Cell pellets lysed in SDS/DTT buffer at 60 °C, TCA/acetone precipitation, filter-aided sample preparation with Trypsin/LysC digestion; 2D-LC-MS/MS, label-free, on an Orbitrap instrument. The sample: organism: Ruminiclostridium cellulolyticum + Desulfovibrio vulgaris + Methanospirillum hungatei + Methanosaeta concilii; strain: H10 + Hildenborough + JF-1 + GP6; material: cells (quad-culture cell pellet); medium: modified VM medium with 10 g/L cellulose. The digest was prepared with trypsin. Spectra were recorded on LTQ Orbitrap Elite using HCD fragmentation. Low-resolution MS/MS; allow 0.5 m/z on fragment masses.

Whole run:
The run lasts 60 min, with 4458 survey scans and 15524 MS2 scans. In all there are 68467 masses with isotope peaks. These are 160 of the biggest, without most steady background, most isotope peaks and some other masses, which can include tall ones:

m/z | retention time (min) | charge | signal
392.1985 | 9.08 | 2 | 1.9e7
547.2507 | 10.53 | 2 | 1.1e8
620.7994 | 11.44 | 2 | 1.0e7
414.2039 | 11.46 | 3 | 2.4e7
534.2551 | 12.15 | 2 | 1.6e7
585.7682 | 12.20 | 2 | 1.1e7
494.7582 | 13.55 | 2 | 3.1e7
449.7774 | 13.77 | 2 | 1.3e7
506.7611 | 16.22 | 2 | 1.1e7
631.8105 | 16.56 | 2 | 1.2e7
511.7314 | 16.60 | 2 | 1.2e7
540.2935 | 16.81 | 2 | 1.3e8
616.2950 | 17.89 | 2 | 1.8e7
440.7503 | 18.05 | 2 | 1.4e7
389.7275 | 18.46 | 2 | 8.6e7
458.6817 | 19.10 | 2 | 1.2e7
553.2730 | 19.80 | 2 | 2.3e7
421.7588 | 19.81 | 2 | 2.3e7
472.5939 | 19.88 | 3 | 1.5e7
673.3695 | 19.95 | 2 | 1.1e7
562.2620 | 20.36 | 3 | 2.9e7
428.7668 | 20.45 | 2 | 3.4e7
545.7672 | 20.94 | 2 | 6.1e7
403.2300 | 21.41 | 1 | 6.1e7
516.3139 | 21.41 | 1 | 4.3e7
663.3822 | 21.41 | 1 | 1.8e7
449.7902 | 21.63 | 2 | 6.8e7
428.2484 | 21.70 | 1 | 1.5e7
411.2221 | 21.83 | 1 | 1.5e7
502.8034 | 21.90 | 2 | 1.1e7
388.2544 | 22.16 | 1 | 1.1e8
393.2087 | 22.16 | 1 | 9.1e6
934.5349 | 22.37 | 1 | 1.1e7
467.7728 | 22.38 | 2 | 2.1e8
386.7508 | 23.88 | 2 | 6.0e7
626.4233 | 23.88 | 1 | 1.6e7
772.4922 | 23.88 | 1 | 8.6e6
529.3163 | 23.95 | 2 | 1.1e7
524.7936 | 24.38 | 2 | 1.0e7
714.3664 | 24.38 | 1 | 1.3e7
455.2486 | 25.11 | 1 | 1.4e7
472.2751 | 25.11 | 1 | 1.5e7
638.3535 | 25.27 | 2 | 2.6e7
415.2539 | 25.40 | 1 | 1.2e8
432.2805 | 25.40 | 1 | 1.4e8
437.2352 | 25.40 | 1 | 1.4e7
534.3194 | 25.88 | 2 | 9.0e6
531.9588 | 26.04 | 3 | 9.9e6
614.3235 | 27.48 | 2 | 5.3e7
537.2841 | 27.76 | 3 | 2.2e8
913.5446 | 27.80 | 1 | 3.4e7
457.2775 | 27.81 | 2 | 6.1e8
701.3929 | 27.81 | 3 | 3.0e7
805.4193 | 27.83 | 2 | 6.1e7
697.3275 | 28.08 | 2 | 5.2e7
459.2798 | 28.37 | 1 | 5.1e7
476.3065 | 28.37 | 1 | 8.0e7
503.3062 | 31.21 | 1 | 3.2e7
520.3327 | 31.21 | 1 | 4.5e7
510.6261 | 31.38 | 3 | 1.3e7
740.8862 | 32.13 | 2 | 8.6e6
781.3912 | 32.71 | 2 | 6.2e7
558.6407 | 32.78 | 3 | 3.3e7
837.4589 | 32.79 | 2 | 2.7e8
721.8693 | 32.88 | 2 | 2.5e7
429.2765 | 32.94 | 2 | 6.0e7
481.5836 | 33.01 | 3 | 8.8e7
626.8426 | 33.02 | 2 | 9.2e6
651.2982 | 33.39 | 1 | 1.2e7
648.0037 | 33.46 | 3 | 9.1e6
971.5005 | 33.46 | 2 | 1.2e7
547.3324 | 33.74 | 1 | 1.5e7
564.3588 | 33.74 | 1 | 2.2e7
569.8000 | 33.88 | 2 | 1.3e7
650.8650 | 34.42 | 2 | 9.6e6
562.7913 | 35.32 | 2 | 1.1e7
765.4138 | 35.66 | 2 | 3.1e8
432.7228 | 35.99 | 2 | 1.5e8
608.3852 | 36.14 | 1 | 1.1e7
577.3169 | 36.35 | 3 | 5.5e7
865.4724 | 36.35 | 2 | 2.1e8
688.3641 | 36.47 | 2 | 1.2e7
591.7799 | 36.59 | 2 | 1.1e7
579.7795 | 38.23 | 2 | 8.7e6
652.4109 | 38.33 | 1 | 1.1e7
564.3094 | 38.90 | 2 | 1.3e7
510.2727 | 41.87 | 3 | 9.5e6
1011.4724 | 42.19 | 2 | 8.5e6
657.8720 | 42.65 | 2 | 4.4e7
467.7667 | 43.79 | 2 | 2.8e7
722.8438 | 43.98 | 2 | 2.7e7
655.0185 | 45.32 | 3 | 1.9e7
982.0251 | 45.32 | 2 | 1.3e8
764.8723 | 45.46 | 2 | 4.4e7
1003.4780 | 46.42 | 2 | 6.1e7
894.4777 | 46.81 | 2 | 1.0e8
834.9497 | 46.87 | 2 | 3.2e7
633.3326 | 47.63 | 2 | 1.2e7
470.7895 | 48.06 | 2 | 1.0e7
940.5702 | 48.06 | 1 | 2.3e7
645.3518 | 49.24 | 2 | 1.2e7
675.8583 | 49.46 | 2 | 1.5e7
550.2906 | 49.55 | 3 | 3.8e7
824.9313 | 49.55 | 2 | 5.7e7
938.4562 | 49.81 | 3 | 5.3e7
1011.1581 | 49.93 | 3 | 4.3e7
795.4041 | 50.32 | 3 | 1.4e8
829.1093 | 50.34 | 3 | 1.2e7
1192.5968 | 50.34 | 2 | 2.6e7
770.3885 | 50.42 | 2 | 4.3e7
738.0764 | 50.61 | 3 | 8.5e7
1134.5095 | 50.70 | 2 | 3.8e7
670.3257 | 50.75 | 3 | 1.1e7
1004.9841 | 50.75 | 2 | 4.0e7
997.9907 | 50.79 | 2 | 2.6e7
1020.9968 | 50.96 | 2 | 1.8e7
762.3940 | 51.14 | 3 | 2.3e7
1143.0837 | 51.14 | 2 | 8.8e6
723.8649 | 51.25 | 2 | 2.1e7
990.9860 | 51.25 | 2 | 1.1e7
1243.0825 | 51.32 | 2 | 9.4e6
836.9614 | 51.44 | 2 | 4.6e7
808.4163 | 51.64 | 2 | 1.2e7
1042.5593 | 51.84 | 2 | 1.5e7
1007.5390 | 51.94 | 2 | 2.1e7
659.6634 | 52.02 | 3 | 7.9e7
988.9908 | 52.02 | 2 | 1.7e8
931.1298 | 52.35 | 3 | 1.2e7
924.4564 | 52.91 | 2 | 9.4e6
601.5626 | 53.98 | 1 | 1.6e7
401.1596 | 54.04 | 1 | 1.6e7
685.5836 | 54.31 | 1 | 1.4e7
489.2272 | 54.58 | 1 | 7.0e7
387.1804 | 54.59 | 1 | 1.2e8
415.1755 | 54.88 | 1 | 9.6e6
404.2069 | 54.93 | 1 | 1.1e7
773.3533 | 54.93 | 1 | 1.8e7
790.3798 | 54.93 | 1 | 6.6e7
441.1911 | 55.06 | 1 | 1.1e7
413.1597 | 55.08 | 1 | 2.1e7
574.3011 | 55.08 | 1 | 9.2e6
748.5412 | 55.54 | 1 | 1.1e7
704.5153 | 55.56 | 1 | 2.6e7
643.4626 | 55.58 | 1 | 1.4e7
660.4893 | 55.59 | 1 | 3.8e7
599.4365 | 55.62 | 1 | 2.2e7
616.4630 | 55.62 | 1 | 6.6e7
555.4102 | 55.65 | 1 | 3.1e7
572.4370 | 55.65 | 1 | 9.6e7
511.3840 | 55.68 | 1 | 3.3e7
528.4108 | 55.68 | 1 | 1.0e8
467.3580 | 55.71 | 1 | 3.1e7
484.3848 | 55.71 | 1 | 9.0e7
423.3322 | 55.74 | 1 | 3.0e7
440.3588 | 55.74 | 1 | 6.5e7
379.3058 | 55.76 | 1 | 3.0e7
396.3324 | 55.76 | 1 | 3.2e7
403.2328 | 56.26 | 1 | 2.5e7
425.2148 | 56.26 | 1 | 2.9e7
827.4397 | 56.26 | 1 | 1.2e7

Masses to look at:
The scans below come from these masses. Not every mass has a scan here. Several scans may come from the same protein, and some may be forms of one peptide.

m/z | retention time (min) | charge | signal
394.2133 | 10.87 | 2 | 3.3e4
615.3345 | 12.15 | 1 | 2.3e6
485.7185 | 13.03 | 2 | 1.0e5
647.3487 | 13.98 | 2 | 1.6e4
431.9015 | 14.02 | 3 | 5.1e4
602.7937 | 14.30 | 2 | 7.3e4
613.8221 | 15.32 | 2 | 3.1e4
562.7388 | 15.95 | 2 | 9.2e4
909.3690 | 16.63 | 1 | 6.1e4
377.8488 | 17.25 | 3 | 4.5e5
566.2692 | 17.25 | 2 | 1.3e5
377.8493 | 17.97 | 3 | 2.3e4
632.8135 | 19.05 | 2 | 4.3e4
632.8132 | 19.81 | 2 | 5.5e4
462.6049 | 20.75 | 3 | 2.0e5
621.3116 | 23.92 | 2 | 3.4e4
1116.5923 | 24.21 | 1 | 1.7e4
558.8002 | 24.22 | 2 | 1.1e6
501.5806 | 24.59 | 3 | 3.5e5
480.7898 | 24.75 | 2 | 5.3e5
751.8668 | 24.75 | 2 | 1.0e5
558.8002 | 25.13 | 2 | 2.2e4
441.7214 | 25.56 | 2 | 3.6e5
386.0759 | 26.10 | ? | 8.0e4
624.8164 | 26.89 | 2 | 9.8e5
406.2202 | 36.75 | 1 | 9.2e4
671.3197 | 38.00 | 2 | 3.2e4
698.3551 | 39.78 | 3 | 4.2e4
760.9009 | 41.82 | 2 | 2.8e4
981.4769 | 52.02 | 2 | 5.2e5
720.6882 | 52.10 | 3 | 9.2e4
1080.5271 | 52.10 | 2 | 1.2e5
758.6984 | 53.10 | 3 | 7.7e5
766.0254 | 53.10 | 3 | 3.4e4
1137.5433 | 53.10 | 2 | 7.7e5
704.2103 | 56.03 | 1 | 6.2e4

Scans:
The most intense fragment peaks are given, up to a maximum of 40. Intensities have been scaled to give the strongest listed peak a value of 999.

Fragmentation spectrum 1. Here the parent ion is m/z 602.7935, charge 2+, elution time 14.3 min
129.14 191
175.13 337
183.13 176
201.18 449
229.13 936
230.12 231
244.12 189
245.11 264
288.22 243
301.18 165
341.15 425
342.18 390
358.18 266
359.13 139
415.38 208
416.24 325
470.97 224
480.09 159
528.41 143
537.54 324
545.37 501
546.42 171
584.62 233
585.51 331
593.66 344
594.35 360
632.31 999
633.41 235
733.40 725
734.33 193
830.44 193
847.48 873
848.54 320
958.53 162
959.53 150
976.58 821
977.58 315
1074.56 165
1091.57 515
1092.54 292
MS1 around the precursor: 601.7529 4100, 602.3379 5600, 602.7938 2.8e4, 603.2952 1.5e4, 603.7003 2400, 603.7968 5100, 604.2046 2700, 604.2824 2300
Ions assigned: 175.13 y1 +R | 288.22 y2 +I | 416.24 y3 +Q | 545.37 y4 +E | 632.31 y5 +S | 733.40 y6 +T | 847.48 y7 +N | 976.58 y8 +E | 1091.57 y9 +D | 229.13 b2 +LD | 358.18 b3 +E | 830.44 y7-NH3 | 415.38 y7-H2O^2 | 958.53 y8-H2O | 1074.56 y9-NH3 | 201.18 a2 | 593.66 precursor-H2O^2 | 633.41 y5+i | 734.33 y6+i | 848.54 y7+i | 977.58 y8+i | 1092.54 y9+i
Candidate peptides:
1) LDENTSEQIR (prob. 99%)
Protein: Biosynthetic arginine decarboxylase (speA, B8HZX7)

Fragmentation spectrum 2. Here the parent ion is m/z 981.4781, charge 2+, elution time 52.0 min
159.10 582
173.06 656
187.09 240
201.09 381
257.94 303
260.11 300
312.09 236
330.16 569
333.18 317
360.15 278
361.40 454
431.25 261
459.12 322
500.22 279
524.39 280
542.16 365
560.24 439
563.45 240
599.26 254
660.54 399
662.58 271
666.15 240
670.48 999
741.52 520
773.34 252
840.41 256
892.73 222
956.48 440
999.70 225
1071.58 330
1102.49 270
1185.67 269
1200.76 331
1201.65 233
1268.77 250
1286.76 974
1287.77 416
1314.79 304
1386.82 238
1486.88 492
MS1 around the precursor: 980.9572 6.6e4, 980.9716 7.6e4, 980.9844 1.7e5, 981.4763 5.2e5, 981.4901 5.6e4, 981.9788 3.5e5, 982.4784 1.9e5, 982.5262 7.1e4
Ions assigned: none
Candidate peptides: no peptide assigned

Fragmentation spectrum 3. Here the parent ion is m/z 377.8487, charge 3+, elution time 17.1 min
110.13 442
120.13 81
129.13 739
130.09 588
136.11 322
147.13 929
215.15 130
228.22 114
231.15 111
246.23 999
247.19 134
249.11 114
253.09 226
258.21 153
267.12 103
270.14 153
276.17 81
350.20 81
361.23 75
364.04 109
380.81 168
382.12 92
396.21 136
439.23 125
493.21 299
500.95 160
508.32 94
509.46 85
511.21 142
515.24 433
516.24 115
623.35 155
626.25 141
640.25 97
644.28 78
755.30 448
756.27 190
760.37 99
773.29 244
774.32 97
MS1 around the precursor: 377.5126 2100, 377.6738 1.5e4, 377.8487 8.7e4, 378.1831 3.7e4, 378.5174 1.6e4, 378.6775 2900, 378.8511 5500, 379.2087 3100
Ions assigned: 147.13 y1 +K | 246.23 y2 +V | 361.23 y3 +D | 508.32 y4 +F | 623.35 y5 +D | 760.37 y6 +H | 380.81 y6^2 | 493.21 b8^2 | 129.13 y1-H2O | 228.22 y2-H2O | 215.15 a2 | 110.13 immonium H | 120.13 immonium F
Candidate peptides:
1) IEEHDFDVK (prob. 99%)
Protein: Translation initiation factor IF-3 (infC, B8I6V5)

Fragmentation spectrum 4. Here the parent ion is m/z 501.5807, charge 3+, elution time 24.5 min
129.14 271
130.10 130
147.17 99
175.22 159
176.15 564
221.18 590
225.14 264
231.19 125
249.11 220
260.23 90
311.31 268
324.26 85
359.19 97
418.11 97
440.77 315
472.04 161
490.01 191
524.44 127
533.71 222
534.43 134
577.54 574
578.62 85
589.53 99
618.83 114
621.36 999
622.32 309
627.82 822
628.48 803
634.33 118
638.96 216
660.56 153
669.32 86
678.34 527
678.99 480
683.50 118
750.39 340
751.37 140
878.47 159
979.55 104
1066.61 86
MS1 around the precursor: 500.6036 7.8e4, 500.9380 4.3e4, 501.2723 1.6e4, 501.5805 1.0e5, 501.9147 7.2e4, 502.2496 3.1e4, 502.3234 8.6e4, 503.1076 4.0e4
Ions assigned: 175.22 y1 +R | 621.36 y4 +PWY | 311.31 y4^2 | 750.39 y5 +E | 878.47 y6 +K | 1066.61 y8 +ST | 533.71 y8^2 | 577.54 y9^2 +S | 627.82 y10^2 +T | 678.34 y11^2 +T | 249.11 b2 +FT | 618.83 y10-H2O^2 | 669.32 y11-H2O^2 | 231.19 b2-H2O | 221.18 a2 | 979.55 y7 or b9 | 622.32 y4+i | 751.37 y5+i
Candidate peptides:
1) FTTSSTKEPWYR (prob. 99%)
Protein: Uncharacterized protein (Ccel_1475, B8I203)

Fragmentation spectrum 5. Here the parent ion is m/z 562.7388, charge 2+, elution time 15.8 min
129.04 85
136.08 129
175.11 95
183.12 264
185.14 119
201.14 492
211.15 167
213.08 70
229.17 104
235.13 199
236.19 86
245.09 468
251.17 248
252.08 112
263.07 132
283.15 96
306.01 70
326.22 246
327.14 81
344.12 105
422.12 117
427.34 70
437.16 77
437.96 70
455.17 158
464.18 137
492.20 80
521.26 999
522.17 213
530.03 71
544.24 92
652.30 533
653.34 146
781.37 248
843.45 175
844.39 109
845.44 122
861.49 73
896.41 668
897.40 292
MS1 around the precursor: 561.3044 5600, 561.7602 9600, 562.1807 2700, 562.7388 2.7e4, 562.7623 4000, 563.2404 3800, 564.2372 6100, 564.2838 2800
Ions assigned: 175.11 y1 +R | 306.01 y2 +M | 464.18 y4 +GT | 521.26 y5 +G | 652.30 y6 +M | 781.37 y7 +E | 896.41 y8 +D | 229.17 b2 +EV | 344.12 b3 +D | 211.15 b2-H2O | 326.22 b3-H2O | 455.17 b4-H2O | 201.14 a2 | 522.17 y5+i | 653.34 y6+i | 897.40 y8+i
Candidate peptides:
1) EVDEMGGTMR (prob. 99%)
Protein: CTP synthase (pyrG, B8I598)

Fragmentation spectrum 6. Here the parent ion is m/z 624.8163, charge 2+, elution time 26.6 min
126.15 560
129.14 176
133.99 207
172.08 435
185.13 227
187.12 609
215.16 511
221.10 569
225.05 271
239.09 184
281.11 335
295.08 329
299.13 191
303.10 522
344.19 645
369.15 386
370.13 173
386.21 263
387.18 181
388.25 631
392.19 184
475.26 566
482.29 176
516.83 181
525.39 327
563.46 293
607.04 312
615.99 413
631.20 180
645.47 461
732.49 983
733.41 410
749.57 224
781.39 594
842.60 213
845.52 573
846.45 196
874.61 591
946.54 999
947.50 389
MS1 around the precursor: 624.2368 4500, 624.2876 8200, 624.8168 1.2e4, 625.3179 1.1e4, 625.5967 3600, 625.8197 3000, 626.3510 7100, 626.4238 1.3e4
Ions assigned: 388.25 y4 | 475.26 y5 +S | 645.47 y7 +GL | 732.49 y8 +S | 845.52 y9 +L | 946.54 y10 +T | 172.08 b2 +NG | 303.10 b3 +M | 129.14 y1-H2O | 386.21 b4-H2O | 615.99 precursor-H2O^2 | 733.41 y8+i | 846.45 y9+i | 947.50 y10+i
Candidate peptides:
1) NGMTLSGLSPSGK (prob. 99%)
Protein: CTP synthase (pyrG, B8I598)

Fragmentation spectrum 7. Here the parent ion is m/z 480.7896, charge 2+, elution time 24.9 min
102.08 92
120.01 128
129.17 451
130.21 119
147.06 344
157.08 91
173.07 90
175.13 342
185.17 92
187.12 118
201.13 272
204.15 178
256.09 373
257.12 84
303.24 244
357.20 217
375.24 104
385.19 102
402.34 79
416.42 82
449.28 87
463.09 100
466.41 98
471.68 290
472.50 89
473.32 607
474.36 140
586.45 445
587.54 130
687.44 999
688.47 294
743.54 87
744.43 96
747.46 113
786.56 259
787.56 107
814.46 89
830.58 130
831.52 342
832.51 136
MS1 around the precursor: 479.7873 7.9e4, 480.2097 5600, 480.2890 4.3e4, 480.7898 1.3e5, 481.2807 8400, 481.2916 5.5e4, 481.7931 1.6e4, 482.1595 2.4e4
Ions assigned: 204.15 y2 +GK | 303.24 y3 +V | 416.42 y4 +L | 473.32 y5 +G | 586.45 y6 +I | 687.44 y7 +T | 786.56 y8 +V | 175.13 b2 +SS | 375.24 b4 +VT | 814.46 b9 | 129.17 y1-H2O | 187.12 y2-NH3 | 157.08 b2-H2O | 256.09 b3-H2O | 357.20 b4-H2O | 147.06 y1 or a2 | 471.68 precursor-H2O^2 | 474.36 y5+i | 587.54 y6+i | 688.47 y7+i | 787.56 y8+i
Candidate peptides:
1) SSVTIGLVGK (prob. 99%)
Protein: CTP synthase (pyrG, B8I598)

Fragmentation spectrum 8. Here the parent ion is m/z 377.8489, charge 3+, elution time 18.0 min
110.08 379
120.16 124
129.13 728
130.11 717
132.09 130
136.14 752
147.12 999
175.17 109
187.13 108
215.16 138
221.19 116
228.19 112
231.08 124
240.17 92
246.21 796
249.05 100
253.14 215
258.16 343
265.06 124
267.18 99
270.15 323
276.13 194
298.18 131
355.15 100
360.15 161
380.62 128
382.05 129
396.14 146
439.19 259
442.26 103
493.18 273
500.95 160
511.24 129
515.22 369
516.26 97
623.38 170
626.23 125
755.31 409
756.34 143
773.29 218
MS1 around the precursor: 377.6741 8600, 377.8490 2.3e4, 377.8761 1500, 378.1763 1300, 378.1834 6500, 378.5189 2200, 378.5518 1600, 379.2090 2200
Same precursor as scan 3. The peaks in common include that scan's b8^2, y1, y2, y5 and y6^2.
Ions assigned: 147.12 y1 +K | 246.21 y2 +V | 623.38 y5 +DFD | 380.62 y6^2 +H | 493.18 b8^2 | 129.13 y1-H2O | 228.19 y2-H2O | 215.16 a2 | 110.08 immonium H | 120.16 immonium F
Candidate peptides:
1) IEEHDFDVK (prob. 99%)
Protein: Translation initiation factor IF-3 (infC, B8I6V5)

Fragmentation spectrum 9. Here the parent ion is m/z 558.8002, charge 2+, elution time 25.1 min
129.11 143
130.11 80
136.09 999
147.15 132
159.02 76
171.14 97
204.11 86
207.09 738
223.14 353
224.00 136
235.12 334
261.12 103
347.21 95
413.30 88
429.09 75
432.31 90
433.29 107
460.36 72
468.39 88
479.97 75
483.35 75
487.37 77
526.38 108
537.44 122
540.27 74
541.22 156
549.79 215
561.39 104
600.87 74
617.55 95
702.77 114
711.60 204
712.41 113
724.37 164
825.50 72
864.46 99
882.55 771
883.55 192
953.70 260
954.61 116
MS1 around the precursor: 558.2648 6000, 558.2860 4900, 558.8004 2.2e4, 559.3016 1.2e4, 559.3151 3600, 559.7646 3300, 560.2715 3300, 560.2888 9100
Ions assigned: 147.15 y1 +K | 347.21 y3 +TV | 460.36 y4 +L | 561.39 y5 +T | 724.37 y6 +Y | 825.50 y7 +T | 413.30 y7^2 | 882.55 y8 +G | 953.70 y9 +A | 235.12 b2 +YA | 129.11 y1-H2O | 864.46 y8-H2O | 468.39 y9-H2O^2 | 207.09 a2 | 549.79 precursor-H2O^2 | 883.55 y8+i | 954.61 y9+i
Candidate peptides:
1) YAGTYTLTVK (prob. 99%)
Protein: Uncharacterized protein (Ccel_1475, B8I203)

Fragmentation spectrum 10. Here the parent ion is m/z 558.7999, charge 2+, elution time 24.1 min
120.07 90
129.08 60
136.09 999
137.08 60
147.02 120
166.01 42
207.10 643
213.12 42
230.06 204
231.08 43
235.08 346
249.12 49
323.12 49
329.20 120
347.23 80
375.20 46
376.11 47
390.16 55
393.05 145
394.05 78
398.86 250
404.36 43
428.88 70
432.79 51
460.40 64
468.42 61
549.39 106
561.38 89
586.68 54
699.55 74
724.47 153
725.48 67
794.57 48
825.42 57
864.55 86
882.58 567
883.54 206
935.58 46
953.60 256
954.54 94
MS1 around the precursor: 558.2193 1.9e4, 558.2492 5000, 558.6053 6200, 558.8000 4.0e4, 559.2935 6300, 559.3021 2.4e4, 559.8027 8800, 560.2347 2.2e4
Same precursor as scan 9. Shared peaks include scan 9's y1, y3, y4, y5, y6, y7, y8 and y9.
Ions assigned: 147.02 y1 +K | 347.23 y3 +TV | 460.40 y4 +L | 561.38 y5 +T | 724.47 y6 +Y | 825.42 y7 +T | 882.58 y8 +G | 953.60 y9 +A | 235.08 b2 +YA | 393.05 b4 +GT | 129.08 y1-H2O | 329.20 y3-H2O | 864.55 y8-H2O | 935.58 y9-H2O | 375.20 b4-H2O | 207.10 a2 | 725.48 y6+i | 883.54 y8+i | 954.54 y9+i
Candidate peptides:
1) YAGTYTLTVK (prob. 99%)
Protein: Uncharacterized protein (Ccel_1475, B8I203)

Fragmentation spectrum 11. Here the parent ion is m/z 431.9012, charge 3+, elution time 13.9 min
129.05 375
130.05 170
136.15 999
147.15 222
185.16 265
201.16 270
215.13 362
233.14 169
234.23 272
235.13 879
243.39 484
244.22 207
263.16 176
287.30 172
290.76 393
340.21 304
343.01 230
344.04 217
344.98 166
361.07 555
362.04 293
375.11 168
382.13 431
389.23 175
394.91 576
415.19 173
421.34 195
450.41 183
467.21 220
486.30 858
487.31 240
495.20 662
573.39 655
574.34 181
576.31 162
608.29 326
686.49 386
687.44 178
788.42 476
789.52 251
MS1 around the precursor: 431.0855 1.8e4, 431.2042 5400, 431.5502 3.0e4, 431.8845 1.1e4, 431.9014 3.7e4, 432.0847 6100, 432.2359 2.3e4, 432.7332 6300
Ions assigned: 147.15 y1 +K | 389.23 y3 +NK | 486.30 y4 +P | 573.39 y5 +S | 287.30 y5^2 | 686.49 y6 +L | 235.13 b2 +SM(ox) | 382.13 b3 +M(ox) | 495.20 b4 +I | 608.29 b5 +I | 361.07 b6^2 +L | 129.05 y1-H2O | 467.21 a4 | 487.31 y4+i | 687.44 y6+i
Candidate peptides:
1) SM(ox)M(ox)IILSPNKK (prob. 99%)
Protein: Translation initiation factor IF-3 (infC, B8I6V5)

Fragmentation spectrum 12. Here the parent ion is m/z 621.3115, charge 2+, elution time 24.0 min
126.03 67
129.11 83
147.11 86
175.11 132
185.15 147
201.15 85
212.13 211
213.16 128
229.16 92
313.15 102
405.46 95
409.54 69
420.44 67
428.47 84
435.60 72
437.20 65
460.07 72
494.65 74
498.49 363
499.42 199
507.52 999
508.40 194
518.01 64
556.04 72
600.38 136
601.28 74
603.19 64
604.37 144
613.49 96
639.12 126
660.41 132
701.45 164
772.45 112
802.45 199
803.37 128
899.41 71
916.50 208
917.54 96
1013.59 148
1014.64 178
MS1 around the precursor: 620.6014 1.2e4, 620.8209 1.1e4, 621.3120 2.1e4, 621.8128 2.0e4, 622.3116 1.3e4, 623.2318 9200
Ions assigned: 175.11 y1 +R | 437.20 y3 +YV | 600.38 y4 +Y | 701.45 y5 +T | 802.45 y6 +T | 916.50 y7 +N | 1013.59 y8 +P | 507.52 y8^2 | 229.16 b2 +LD | 899.41 y7-NH3 | 498.49 y8-H2O^2 | 556.04 y9-H2O^2 | 201.15 a2 | 803.37 y6+i | 917.54 y7+i
Candidate peptides:
1) LDPNTTYYVR (prob. 99%)
Protein: Uncharacterized protein (Ccel_1475, B8I203)

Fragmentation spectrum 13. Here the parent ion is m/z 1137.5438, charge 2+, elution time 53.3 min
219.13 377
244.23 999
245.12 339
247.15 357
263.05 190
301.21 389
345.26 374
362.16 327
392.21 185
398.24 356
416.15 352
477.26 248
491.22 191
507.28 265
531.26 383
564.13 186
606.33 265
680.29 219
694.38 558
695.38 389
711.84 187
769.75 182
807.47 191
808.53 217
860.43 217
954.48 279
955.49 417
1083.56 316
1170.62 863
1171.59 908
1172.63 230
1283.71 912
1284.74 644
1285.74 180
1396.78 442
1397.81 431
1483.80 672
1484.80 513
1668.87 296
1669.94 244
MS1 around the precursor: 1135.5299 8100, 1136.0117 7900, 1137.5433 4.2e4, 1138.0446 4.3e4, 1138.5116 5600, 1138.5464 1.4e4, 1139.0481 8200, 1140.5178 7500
Ions assigned: 244.23 y2 +PK | 345.26 y3 +T | 416.15 y4 +A | 531.26 y5 +D | 694.38 y6 +Y | 807.47 y7 +I | 954.48 y8 +F | 1083.56 y9 +E | 1170.62 y10 +S | 1283.71 y11 +L | 1396.78 y12 +L | 1483.80 y13 +S | 1668.87 y15 +GQ | 247.15 b2 +VF | 362.16 b3 +D | 491.22 b4 +E | 606.33 b5 +D | 398.24 y4-H2O | 860.43 b8-H2O | 219.13 a2 | 1284.74 y11+i | 1397.81 y12+i | 1484.80 y13+i | 1669.94 y15+i
Candidate peptides:
1) VFDEDGQSLLSEFIYDATPK (prob. 99%)
Protein: Uncharacterized protein (Ccel_1475, B8I203)

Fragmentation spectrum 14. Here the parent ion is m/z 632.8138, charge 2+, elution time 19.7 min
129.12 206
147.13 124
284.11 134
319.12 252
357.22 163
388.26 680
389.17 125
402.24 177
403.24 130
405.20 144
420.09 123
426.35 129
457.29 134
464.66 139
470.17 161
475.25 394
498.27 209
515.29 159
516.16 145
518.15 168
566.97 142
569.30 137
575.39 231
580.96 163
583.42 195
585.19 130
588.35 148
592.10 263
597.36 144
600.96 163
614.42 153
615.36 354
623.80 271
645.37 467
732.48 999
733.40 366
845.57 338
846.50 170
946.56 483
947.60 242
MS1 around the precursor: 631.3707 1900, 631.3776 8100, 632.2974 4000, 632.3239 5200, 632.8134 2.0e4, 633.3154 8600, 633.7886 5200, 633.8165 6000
Compared with scan 6, the neutral mass is about 16.00 Da heavier. Shared peaks include scan 6's y4, y5, y7, y8, y9 and y10. Moved by the same mass: that scan's b3 to 319.12.
Ions assigned: 147.13 y1 +K | 388.26 y4 +PSG | 475.25 y5 +S | 588.35 y6 +L | 645.37 y7 +G | 732.48 y8 +S | 845.57 y9 +L | 946.56 y10 +T | 319.12 b3 +NGM(ox) | 420.09 b4 +T | 129.12 y1-H2O | 457.29 y5-H2O | 402.24 b4-H2O | 515.29 b5-H2O | 623.80 precursor-H2O^2 | 389.17 y4+i | 733.40 y8+i | 846.50 y9+i | 947.60 y10+i
Candidate peptides:
1) NGM(ox)TLSGLSPSGK (prob. 99%)
Protein: CTP synthase (pyrG, B8I598)

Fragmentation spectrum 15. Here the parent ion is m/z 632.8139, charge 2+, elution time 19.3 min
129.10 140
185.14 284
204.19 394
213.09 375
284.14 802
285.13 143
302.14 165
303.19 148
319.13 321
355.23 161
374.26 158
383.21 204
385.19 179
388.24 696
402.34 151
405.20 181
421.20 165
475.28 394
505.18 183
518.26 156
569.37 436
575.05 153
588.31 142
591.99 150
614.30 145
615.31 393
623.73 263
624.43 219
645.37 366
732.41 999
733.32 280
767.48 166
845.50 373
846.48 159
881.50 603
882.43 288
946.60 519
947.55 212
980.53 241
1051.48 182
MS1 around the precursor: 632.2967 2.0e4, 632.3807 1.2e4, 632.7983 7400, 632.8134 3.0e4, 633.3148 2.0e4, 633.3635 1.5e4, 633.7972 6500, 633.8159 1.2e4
The same precursor as scan 14 and at about the same time. The peaks in common include scan 14's b3, y4, y5, y6, y7, y8, y9 and y10.
Ions assigned: 204.19 y2 +GK | 388.24 y4 +PS | 475.28 y5 +S | 588.31 y6 +L | 645.37 y7 +G | 732.41 y8 +S | 845.50 y9 +L | 946.60 y10 +T | 319.13 b3 +NGM(ox) | 129.10 y1-H2O | 302.14 b3-NH3 | 505.18 a5 | 623.73 precursor-H2O^2 | 733.32 y8+i | 846.48 y9+i | 947.55 y10+i
Candidate peptides:
1) NGM(ox)TLSGLSPSGK (prob. 99%)
Protein: CTP synthase (pyrG, B8I598)

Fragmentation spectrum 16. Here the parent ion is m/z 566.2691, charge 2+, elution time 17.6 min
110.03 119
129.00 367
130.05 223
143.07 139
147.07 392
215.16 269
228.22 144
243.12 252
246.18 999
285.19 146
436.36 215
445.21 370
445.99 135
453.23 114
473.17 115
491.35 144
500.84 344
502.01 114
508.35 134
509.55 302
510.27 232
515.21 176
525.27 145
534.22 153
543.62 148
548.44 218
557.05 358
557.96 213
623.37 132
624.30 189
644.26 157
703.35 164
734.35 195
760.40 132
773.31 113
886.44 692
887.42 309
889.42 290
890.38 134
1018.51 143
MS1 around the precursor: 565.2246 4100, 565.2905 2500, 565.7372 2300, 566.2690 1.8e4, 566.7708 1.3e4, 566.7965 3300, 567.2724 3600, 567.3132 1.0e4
Same neutral mass as scan 3, in a different charge state and at about the same time. Shared peaks include scan 3's y1, y2, y4, y5 and y6.
Ions assigned: 147.07 y1 +K | 246.18 y2 +V | 508.35 y4 +FD | 623.37 y5 +D | 760.40 y6 +H | 889.42 y7 +E | 445.21 y7^2 | 1018.51 y8 +E | 509.55 y8^2 | 243.12 b2 +IE | 624.30 b5 +EHD | 886.44 b7 +FD | 228.22 y2-H2O | 436.36 y7-H2O^2 | 500.84 y8-H2O^2 | 215.16 a2 | 491.35 y4-NH3 or b4-H2O | 557.05 precursor-H2O^2 | 110.03 immonium H | 887.42 b7+i | 890.38 y7+i
Candidate peptides:
1) IEEHDFDVK (prob. 99%)
Protein: Translation initiation factor IF-3 (infC, B8I6V5)

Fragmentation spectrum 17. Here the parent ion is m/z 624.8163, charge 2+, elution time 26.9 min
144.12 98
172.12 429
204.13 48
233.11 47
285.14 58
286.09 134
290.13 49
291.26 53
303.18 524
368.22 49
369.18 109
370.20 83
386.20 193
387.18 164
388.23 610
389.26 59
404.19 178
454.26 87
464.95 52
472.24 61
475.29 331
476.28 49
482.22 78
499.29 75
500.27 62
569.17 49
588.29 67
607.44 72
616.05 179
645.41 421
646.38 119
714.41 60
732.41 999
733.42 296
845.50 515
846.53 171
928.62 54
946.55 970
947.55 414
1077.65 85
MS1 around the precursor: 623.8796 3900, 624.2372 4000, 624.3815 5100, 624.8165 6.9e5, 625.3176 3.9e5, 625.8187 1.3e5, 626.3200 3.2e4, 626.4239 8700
The same precursor as scan 6 and at about the same time. The peaks in common include scan 6's b2, b3, y4, y5, y7, y8, y9 and y10.
Ions assigned: 204.13 y2 +GK | 291.26 y3 +S | 388.23 y4 +P | 475.29 y5 +S | 588.29 y6 +L | 645.41 y7 +G | 732.41 y8 +S | 845.50 y9 +L | 946.55 y10 +T | 1077.65 y11 +M | 172.12 b2 +NG | 303.18 b3 +M | 404.19 b4 +T | 714.41 y8-H2O | 928.62 y10-H2O | 464.95 y10-H2O^2 | 285.14 b3-H2O | 286.09 b3-NH3 | 386.20 b4-H2O | 499.29 b5-H2O | 144.12 a2 | 616.05 precursor-H2O^2 | 389.26 y4+i | 476.28 y5+i | 646.38 y7+i | 733.42 y8+i | 846.53 y9+i | 947.55 y10+i
Candidate peptides:
1) NGMTLSGLSPSGK (prob. 99%)
Protein: CTP synthase (pyrG, B8I598)

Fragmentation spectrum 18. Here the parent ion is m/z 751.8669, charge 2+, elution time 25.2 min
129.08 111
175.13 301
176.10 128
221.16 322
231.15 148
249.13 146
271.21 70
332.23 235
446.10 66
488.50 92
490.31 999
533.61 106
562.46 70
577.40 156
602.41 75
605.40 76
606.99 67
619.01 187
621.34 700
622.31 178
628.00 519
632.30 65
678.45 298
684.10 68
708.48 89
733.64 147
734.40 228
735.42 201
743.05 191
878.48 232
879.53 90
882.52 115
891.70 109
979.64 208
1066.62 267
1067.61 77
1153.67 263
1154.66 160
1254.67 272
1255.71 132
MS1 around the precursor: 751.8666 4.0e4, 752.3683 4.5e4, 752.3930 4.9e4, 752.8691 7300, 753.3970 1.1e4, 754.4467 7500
Same neutral mass as scan 4, in a different charge state. Shared peaks include scan 4's b2, y1, y4, y6, y8, y9^2, y10^2 and y11^2.
Ions assigned: 175.13 y1 +R | 621.34 y4 +PWY | 878.48 y6 +KE | 979.64 y7 +T | 1066.62 y8 +S | 1153.67 y9 +S | 577.40 y9^2 | 1254.67 y10 +T | 628.00 y10^2 | 678.45 y11^2 +T | 249.13 b2 +FT | 882.52 b8 | 619.01 y10-H2O^2 | 231.15 b2-H2O | 332.23 b3-H2O | 221.16 a2 | 490.31 y7^2 or b9^2 | 743.05 precursor-H2O^2 | 622.31 y4+i | 879.53 y6+i | 1067.61 y8+i | 1154.66 y9+i | 1255.71 y10+i
Candidate peptides:
1) FTTSSTKEPWYR (prob. 99%)
Protein: Uncharacterized protein (Ccel_1475, B8I203)

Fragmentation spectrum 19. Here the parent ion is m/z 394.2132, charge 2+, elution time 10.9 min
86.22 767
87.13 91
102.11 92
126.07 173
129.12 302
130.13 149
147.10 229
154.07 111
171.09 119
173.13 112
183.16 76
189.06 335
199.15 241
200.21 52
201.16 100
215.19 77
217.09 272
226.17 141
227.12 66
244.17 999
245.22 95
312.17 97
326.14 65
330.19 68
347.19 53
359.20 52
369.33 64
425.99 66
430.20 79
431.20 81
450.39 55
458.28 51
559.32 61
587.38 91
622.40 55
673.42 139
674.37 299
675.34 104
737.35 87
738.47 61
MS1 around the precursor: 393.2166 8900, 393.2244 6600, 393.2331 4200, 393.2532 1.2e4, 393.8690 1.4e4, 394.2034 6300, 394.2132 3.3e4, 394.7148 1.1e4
Ions assigned: 147.10 y1 +K | 244.17 y2 +P | 359.20 y3 +D | 458.28 y4 +V | 587.38 y5 +E | 674.37 y6 +S | 201.16 b2 +LS | 330.19 b3 +E | 129.12 y1-H2O | 226.17 y2-H2O | 183.16 b2-H2O | 312.17 b3-H2O | 173.13 a2 | 675.34 y6+i
Candidate peptides:
1) LSEVDPK (prob. 99%)
Protein: rRNA biogenesis protein rrp5, putative (Ccel_2860, B8I854)

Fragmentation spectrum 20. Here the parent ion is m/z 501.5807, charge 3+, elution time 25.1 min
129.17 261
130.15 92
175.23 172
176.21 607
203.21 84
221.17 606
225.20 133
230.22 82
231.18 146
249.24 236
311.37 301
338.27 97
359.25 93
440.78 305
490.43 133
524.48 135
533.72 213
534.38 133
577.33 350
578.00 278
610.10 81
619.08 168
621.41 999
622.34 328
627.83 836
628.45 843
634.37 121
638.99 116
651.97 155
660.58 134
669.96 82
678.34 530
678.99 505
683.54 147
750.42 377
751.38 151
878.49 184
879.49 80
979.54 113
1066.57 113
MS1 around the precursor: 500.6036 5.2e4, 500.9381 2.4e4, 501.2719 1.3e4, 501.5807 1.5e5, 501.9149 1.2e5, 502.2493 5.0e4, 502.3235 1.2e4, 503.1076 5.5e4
The same precursor as scan 4. Shared peaks include scan 4's y4^2, y5, y6, y8, y8^2, y9^2, y10^2 and y11^2.
Ions assigned: 175.23 y1 +R | 338.27 y2 +Y | 621.41 y4 +PW | 311.37 y4^2 | 750.42 y5 +E | 878.49 y6 +K | 1066.57 y8 +ST | 533.72 y8^2 | 577.33 y9^2 +S | 627.83 y10^2 +T | 678.34 y11^2 +T | 249.24 b2 +FT | 619.08 y10-H2O^2 | 231.18 b2-H2O | 221.17 a2 | 490.43 y7^2 or b9^2 | 979.54 b9 or y7 | 622.34 y4+i | 751.38 y5+i | 879.49 y6+i
Candidate peptides:
1) FTTSSTKEPWYR (prob. 99%)
Protein: Uncharacterized protein (Ccel_1475, B8I203)

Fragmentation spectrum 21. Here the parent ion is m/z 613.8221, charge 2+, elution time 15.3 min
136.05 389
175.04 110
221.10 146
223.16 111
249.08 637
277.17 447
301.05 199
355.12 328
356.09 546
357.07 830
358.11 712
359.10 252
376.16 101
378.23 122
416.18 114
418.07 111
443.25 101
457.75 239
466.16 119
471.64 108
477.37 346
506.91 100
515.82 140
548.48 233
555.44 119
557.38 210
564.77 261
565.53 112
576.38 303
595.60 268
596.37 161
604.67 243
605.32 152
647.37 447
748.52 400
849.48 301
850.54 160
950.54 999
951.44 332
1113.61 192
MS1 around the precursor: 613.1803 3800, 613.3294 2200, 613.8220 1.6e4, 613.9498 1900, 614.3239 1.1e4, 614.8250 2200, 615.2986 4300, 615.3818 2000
Ions assigned: 175.04 y1 +R | 376.16 y3 +SN | 477.37 y4 +T | 576.38 y5 +V | 647.37 y6 +A | 748.52 y7 +T | 849.48 y8 +T | 950.54 y9 +T | 1113.61 y10 +Y | 557.38 y10^2 | 277.17 b2 +IY | 378.23 b3 +T | 548.48 y10-H2O^2 | 249.08 a2 | 604.67 precursor-H2O^2 | 136.05 immonium Y | 850.54 y8+i | 951.44 y9+i
Candidate peptides:
1) IYTTTAVTSNR (prob. 99%)
Protein: cellulase (Ccel_0739, B8I7W0)

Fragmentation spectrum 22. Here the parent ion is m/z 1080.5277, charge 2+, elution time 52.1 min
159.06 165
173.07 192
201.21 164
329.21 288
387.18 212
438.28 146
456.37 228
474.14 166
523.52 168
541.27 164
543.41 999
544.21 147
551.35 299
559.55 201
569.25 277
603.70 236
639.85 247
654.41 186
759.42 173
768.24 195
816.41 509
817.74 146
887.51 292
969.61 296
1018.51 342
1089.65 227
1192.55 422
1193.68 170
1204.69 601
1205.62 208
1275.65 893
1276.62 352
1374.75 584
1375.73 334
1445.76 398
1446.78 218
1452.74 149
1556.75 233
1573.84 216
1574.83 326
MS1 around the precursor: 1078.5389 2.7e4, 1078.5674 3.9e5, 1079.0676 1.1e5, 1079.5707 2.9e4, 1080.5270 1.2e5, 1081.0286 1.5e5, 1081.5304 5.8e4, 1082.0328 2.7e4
Ions assigned: 543.41 y5 | 759.42 y7 +SE | 816.41 y8 +G | 887.51 y9 +A | 1018.51 y10 +M | 1089.65 y11 +A | 1204.69 y12 +D | 1275.65 y13 +A | 1374.75 y14 +V | 1445.76 y15 +A | 1573.84 y16 +Q | 201.21 b2 +SL | 387.18 b4 +AD | 474.14 b5 +S | 329.21 y3-H2O | 654.41 y6-H2O | 1556.75 y16-NH3 | 456.37 b5-H2O | 569.25 b6-H2O | 173.07 a2 | 1205.62 y12+i | 1276.62 y13+i | 1375.73 y14+i | 1446.78 y15+i
Candidate peptides:
1) SLADSIQAVADAMAGSEPVEAK (prob. 99%)
Protein: rRNA biogenesis protein rrp5, putative (Ccel_2860, B8I854)

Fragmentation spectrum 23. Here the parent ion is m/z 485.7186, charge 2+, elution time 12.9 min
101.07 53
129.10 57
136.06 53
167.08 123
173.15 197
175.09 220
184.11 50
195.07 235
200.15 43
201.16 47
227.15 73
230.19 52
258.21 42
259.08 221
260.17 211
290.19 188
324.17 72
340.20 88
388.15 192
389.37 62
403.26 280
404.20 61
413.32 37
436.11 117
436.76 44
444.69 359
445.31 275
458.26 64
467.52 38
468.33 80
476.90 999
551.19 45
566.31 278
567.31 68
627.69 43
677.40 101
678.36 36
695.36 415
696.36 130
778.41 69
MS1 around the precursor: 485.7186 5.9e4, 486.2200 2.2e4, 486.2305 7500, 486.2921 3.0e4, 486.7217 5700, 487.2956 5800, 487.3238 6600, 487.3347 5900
Ions assigned: 175.09 y1 +R | 290.19 y2 +D | 403.26 y3 +L | 566.31 y4 +Y | 695.36 y5 +E | 677.40 y5-H2O | 258.21 b2-H2O | 259.08 b2-NH3 | 388.15 b3-NH3 | 551.19 b4-NH3 | 778.41 b6-H2O | 101.07 a1 | 476.90 precursor-H2O^2 | 136.06 immonium Y | 404.20 y3+i | 567.31 y4+i | 696.36 y5+i
Candidate peptides:
1) QM(ox)EYLDR (prob. 99%)
Protein: cellulase (Ccel_0739, B8I7W0)

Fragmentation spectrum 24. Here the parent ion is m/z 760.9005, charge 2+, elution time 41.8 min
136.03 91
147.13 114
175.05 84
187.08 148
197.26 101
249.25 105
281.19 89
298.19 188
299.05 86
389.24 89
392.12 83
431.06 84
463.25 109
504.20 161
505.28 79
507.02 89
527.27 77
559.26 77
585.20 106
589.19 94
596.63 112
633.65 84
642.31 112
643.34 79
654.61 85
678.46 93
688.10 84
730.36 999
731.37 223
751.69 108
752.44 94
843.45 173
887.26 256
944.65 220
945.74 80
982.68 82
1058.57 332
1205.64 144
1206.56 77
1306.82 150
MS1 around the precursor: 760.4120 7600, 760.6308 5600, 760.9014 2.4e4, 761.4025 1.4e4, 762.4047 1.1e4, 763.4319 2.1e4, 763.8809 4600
Ions assigned: 175.05 y1 +R | 389.24 y3 +LT | 504.20 y4 +D | 730.36 y6 +PE | 843.45 y7 +L | 944.65 y8 +T | 1058.57 y9 +N | 1205.64 y10 +F | 1306.82 y11 +T | 463.25 b4 | 678.46 b6 +NT | 197.26 b2-H2O | 298.19 b3-H2O | 559.26 b5-H2O | 187.08 a2 | 731.37 y6+i | 945.74 y8+i | 1206.56 y10+i
Candidate peptides:
1) LTTFNTLPEDLTR (prob. 99%)
Protein: Uncharacterized protein (Ccel_0421, B8I5Y7)

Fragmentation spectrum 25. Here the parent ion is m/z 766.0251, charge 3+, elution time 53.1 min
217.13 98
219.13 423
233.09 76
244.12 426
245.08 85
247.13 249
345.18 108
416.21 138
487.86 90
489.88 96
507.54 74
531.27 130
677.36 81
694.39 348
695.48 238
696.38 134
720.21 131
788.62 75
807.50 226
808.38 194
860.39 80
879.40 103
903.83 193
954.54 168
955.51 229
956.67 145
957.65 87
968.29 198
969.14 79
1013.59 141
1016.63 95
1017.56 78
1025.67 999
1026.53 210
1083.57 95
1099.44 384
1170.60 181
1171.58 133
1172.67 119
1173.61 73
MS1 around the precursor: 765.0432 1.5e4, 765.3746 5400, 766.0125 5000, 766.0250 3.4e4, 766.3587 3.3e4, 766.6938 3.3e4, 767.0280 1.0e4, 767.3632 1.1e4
Against scan 13, this peptide measures about 21.98 Da heavier. Recurring here: scan 13's y3, y4, y5, y6, y7, y8, y9 and y10.
Ions assigned: 244.12 y2 +PK | 345.18 y3 +T | 416.21 y4 +A | 531.27 y5 +D | 694.39 y6 +Y | 807.50 y7 +I | 954.54 y8 +F | 1083.57 y9 +E | 1170.60 y10 +S | 903.83 y16^2 | 968.29 y17^2 +E | 1025.67 y18^2 +D | 1099.44 y19^2 +F | 247.13 b2 +VF | 677.36 y6-NH3 | 1016.63 y18-H2O^2 | 219.13 a2 | 1171.58 y10+i
Candidate peptides:
1) VFDEDGQSLLSEFIYDATPK + a sodium ion in place of a proton (+21.982 Da) (site open) (prob. 90%)
Protein: Uncharacterized protein (Ccel_1475, B8I203)

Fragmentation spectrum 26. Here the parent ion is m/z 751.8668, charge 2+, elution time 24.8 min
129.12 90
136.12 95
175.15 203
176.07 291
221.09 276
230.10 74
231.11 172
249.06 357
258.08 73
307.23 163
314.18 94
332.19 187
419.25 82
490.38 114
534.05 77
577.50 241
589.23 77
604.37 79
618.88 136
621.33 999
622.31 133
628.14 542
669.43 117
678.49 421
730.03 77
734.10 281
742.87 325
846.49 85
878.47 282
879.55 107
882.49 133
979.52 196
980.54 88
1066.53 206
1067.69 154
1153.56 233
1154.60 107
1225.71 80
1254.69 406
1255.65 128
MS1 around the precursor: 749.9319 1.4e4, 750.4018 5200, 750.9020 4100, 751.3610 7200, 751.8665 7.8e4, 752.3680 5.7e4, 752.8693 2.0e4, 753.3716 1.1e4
Same precursor as scan 18 and at about the same time. Shared peaks include that scan's y4, y6, y8, y9, y9^2, y10, y10^2 and y11^2.
Ions assigned: 175.15 y1 +R | 621.33 y4 +PWY | 878.47 y6 +KE | 1066.53 y8 +ST | 534.05 y8^2 | 1153.56 y9 +S | 577.50 y9^2 | 1254.69 y10 +T | 628.14 y10^2 | 678.49 y11^2 +T | 249.06 b2 +FT | 882.49 b8 | 604.37 y4-NH3 | 618.88 y10-H2O^2 | 669.43 y11-H2O^2 | 231.11 b2-H2O | 332.19 b3-H2O | 419.25 b4-H2O | 221.09 a2 | 490.38 y7^2 or b9^2 | 979.52 y7 or b9 | 742.87 precursor-H2O^2 | 136.12 immonium Y | 622.31 y4+i | 879.55 y6+i | 1067.69 y8+i | 1154.60 y9+i | 1255.65 y10+i
Candidate peptides:
1) FTTSSTKEPWYR (prob. 99%)
Protein: Uncharacterized protein (Ccel_1475, B8I203)

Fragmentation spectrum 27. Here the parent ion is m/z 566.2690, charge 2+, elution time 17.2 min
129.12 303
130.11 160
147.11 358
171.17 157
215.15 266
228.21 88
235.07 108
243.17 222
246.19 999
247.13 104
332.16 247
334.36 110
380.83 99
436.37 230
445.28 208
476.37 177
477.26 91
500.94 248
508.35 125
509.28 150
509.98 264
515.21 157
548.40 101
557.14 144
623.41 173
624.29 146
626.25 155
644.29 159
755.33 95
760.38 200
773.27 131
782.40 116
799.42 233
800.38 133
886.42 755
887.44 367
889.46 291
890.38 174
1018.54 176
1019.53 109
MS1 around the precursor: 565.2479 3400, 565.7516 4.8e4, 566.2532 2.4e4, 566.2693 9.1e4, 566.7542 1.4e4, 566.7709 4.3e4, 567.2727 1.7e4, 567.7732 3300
Same precursor as scan 16 and at about the same time. Shared peaks include that scan's y2, y4, y5, y6, y7, y7^2, y8 and y8^2.
Ions assigned: 147.11 y1 +K | 246.19 y2 +V | 508.35 y4 +FD | 623.41 y5 +D | 760.38 y6 +H | 380.83 y6^2 | 889.46 y7 +E | 445.28 y7^2 | 1018.54 y8 +E | 509.98 y8^2 | 243.17 b2 +IE | 509.28 b4 +EH | 886.42 b7 +DFD | 129.12 y1-H2O | 228.21 y2-H2O | 500.94 y8-H2O^2 | 215.15 a2 | 557.14 precursor-H2O^2 | 887.44 b7+i | 890.38 y7+i | 1019.53 y8+i
Candidate peptides:
1) IEEHDFDVK (prob. 99%)
Protein: Translation initiation factor IF-3 (infC, B8I6V5)

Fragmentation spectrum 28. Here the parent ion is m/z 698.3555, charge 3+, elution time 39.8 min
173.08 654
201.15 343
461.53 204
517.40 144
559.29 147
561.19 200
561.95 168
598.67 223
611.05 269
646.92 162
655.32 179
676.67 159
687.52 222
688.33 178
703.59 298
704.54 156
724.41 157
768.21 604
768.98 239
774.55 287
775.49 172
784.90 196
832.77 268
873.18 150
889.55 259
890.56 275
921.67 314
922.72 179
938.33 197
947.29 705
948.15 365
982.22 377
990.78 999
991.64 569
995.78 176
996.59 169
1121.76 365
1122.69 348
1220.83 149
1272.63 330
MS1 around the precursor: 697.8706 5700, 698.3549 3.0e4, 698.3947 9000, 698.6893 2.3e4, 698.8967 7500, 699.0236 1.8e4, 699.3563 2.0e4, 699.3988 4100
Ions assigned: 517.40 y5 | 687.52 y7 +GI | 774.55 y8 +S | 921.67 y9 +F | 461.53 y9^2 | 1121.76 y11 +SL | 1220.83 y12 +V | 611.05 y12^2 | 703.59 y14^2 +NA | 768.21 y15^2 +E | 832.77 y16^2 +E | 889.55 y17^2 +N | 947.29 y18^2 +D | 990.78 y19^2 +S | 201.15 b2 +IS | 559.29 b5 +DNE | 173.08 a2 | 775.49 y8+i | 922.72 y9+i
Candidate peptides:
1) ISDNEENAVSLFSGIKANGK (prob. 99%)
Protein: Uncharacterized protein (Ccel_1475, B8I203)

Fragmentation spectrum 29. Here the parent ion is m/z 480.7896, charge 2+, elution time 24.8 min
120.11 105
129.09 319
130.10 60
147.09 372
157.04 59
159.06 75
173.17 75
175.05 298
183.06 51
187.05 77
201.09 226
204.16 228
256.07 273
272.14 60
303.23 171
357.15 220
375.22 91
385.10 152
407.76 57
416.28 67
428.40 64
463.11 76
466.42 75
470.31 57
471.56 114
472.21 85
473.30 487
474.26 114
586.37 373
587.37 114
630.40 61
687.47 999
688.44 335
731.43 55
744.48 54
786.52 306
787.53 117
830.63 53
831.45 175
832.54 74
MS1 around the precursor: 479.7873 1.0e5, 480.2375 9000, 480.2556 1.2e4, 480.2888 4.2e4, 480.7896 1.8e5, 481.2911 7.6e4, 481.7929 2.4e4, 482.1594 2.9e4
The same precursor as scan 7 and at about the same time. Recurring here: scan 7's b4, y2, y3, y4, y5, y6, y7 and y8.
Ions assigned: 204.16 y2 +GK | 303.23 y3 +V | 416.28 y4 +L | 473.30 y5 +G | 586.37 y6 +I | 687.47 y7 +T | 786.52 y8 +V | 175.05 b2 +SS | 375.22 b4 +VT | 129.09 y1-H2O | 187.05 y2-NH3 | 428.40 y9-H2O^2 | 157.04 b2-H2O | 256.07 b3-H2O | 357.15 b4-H2O | 470.31 b5-H2O | 630.40 a7 | 147.09 y1 or a2 | 471.56 precursor-H2O^2 | 474.26 y5+i | 587.37 y6+i | 688.44 y7+i | 787.53 y8+i
Candidate peptides:
1) SSVTIGLVGK (prob. 99%)
Protein: CTP synthase (pyrG, B8I598)

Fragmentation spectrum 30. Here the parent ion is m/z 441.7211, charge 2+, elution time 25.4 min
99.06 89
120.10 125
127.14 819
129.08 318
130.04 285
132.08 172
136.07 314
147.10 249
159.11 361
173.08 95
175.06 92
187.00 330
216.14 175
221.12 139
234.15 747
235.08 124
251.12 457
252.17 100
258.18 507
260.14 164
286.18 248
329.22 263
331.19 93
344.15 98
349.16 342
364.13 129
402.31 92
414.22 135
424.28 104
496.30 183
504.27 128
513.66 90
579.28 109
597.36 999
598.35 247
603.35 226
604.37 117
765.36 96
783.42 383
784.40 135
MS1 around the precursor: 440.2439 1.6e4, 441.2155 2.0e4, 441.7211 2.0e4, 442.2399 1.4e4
Ions assigned: 147.10 y1 +K | 234.15 y2 +S | 349.16 y3 +D | 496.30 y4 +F | 597.36 y5 +T | 783.42 y6 +W | 286.18 b2 +VW | 129.08 y1-H2O | 216.14 y2-H2O | 331.19 y3-H2O | 579.28 y5-H2O | 765.36 y6-H2O | 258.18 a2 | 120.10 immonium F | 159.11 immonium W | 598.35 y5+i | 784.40 y6+i
Candidate peptides:
1) VWTFDSK (prob. 99%)
Protein: cellulase (Ccel_0739, B8I7W0)

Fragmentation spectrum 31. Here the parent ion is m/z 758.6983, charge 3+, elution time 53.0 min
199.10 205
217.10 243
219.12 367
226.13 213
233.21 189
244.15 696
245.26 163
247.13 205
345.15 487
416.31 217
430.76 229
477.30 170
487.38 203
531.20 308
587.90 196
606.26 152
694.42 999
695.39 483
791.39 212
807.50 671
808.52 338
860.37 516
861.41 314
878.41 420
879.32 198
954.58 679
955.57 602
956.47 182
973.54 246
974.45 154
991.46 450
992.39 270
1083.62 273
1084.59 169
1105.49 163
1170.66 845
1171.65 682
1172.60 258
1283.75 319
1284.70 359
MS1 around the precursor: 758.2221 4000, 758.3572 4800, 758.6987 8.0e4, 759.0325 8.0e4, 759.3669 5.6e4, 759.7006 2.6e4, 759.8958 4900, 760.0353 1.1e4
The same neutral mass as scan 13, in a different charge state and at about the same time. Shared peaks include that scan's y4, y5, y6, y7, y8, y9, y10 and y11.
Ions assigned: 244.15 y2 +PK | 345.15 y3 +T | 416.31 y4 +A | 531.20 y5 +D | 694.42 y6 +Y | 807.50 y7 +I | 954.58 y8 +F | 1083.62 y9 +E | 1170.66 y10 +S | 1283.75 y11 +L | 247.13 b2 +VF | 606.26 b5 +DED | 791.39 b7 +GQ | 878.41 b8 +S | 991.46 b9 +L | 226.13 y2-H2O | 860.37 b8-H2O | 973.54 b9-H2O | 219.12 a2 | 695.39 y6+i | 808.52 y7+i | 861.41 b8-H2O+i | 879.32 b8+i | 992.39 b9+i | 1084.59 y9+i | 1171.65 y10+i
Candidate peptides:
1) VFDEDGQSLLSEFIYDATPK (prob. 99%)
Protein: Uncharacterized protein (Ccel_1475, B8I203)

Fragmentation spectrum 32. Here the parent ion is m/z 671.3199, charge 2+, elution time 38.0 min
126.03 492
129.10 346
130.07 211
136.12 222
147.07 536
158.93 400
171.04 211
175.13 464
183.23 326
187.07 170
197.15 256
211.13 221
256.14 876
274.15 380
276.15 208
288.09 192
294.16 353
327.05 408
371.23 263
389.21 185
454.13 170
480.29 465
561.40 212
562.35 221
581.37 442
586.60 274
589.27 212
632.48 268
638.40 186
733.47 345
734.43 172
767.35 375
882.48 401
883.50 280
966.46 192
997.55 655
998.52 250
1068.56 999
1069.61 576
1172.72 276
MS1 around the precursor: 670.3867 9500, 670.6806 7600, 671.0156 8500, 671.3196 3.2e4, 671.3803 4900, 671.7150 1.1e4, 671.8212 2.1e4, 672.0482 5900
Ions assigned: 294.16 y2 +FK | 480.29 y3 +W | 581.37 y4 +T | 767.35 y6 +SV | 882.48 y7 +D | 997.55 y8 +D | 1068.56 y9 +A | 175.13 b2 +SS | 274.15 b3 +V | 129.10 y1-H2O | 276.15 y2-H2O | 256.14 b3-H2O | 147.07 a2 or y1 | 158.93 immonium W | 883.50 y7+i | 998.52 y8+i | 1069.61 y9+i
Candidate peptides:
1) SSVADDSVTWFK (prob. 99%)
Protein: Uncharacterized protein (Ccel_1475, B8I203)

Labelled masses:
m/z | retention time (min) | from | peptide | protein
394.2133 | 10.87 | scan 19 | LSEVDPK | rRNA biogenesis protein rrp5, putative (B8I854)
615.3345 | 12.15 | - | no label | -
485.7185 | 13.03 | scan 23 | QM(ox)EYLDR | cellulase (B8I7W0)
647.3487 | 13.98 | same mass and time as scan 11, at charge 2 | SM(ox)M(ox)IILSPNKK | infC
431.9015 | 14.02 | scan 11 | SM(ox)M(ox)IILSPNKK | infC
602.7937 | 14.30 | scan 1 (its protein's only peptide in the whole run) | LDENTSEQIR | speA (rests on one peptide)
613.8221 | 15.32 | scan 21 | IYTTTAVTSNR | cellulase (B8I7W0)
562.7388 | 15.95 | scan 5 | EVDEMGGTMR | pyrG
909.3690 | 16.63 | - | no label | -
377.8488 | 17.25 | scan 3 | IEEHDFDVK | infC
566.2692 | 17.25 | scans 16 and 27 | IEEHDFDVK | infC
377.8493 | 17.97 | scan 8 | IEEHDFDVK | infC
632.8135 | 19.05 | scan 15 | NGM(ox)TLSGLSPSGK | pyrG
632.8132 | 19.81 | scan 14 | NGM(ox)TLSGLSPSGK | pyrG
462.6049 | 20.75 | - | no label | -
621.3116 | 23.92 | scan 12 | LDPNTTYYVR | Uncharacterized protein (B8I203)
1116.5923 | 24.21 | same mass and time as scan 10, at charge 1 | YAGTYTLTVK | Uncharacterized protein (B8I203)
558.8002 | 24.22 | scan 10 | YAGTYTLTVK | Uncharacterized protein (B8I203)
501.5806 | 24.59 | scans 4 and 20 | FTTSSTKEPWYR | Uncharacterized protein (B8I203)
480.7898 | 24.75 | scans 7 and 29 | SSVTIGLVGK | pyrG
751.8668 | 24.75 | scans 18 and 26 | FTTSSTKEPWYR | Uncharacterized protein (B8I203)
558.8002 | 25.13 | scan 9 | YAGTYTLTVK | Uncharacterized protein (B8I203)
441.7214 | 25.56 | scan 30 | VWTFDSK | cellulase (B8I7W0)
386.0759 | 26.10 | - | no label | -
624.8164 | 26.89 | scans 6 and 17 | NGMTLSGLSPSGK | pyrG
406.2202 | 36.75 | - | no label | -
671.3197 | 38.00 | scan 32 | SSVADDSVTWFK | Uncharacterized protein (B8I203)
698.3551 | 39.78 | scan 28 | ISDNEENAVSLFSGIKANGK | Uncharacterized protein (B8I203)
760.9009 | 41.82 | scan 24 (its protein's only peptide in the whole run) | LTTFNTLPEDLTR | Uncharacterized protein (B8I5Y7) (rests on one peptide)
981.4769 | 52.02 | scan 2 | no label | -
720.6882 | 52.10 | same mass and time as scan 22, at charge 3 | SLADSIQAVADAMAGSEPVEAK | rRNA biogenesis protein rrp5, putative (B8I854)
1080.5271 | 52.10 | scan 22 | SLADSIQAVADAMAGSEPVEAK | rRNA biogenesis protein rrp5, putative (B8I854)
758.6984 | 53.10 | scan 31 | VFDEDGQSLLSEFIYDATPK | Uncharacterized protein (B8I203)
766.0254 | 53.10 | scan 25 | VFDEDGQSLLSEFIYDATPK + a sodium ion in place of a proton (+21.982 Da) (site open) | Uncharacterized protein (B8I203)
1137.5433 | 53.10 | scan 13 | VFDEDGQSLLSEFIYDATPK | Uncharacterized protein (B8I203)
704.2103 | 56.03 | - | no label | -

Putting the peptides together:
- Scans 3, 8, 11, 16 and 27: 2 peptides of Translation initiation factor IF-3 (infC, B8I6V5). These scans cover residues 100-108 and 166-176 of its 176 residues.
- Scans 4, 9, 10, 12, 13, 18, 20, 25, 26, 28, 31 and 32: 6 peptides of Uncharacterized protein (Ccel_1475, B8I203). These scans cover residues 50-73, 115-124, 144-163, 199-218 and 246-255 of its 327 residues.
- Scans 5, 6, 7, 14, 15, 17 and 29: 3 peptides of CTP synthase (pyrG, B8I598). These scans cover residues 290-299, 423-432 and 476-488 of its 534 residues.
- Scans 19 and 22: 2 peptides of rRNA biogenesis protein rrp5, putative (Ccel_2860, B8I854). These scans cover residues 16-37 and 86-92 of its 107 residues.
- Scans 21, 23 and 30: 3 peptides of cellulase (Ccel_0739, B8I7W0). These scans cover residues 32-38, 336-342 and 557-567 of its 676 residues.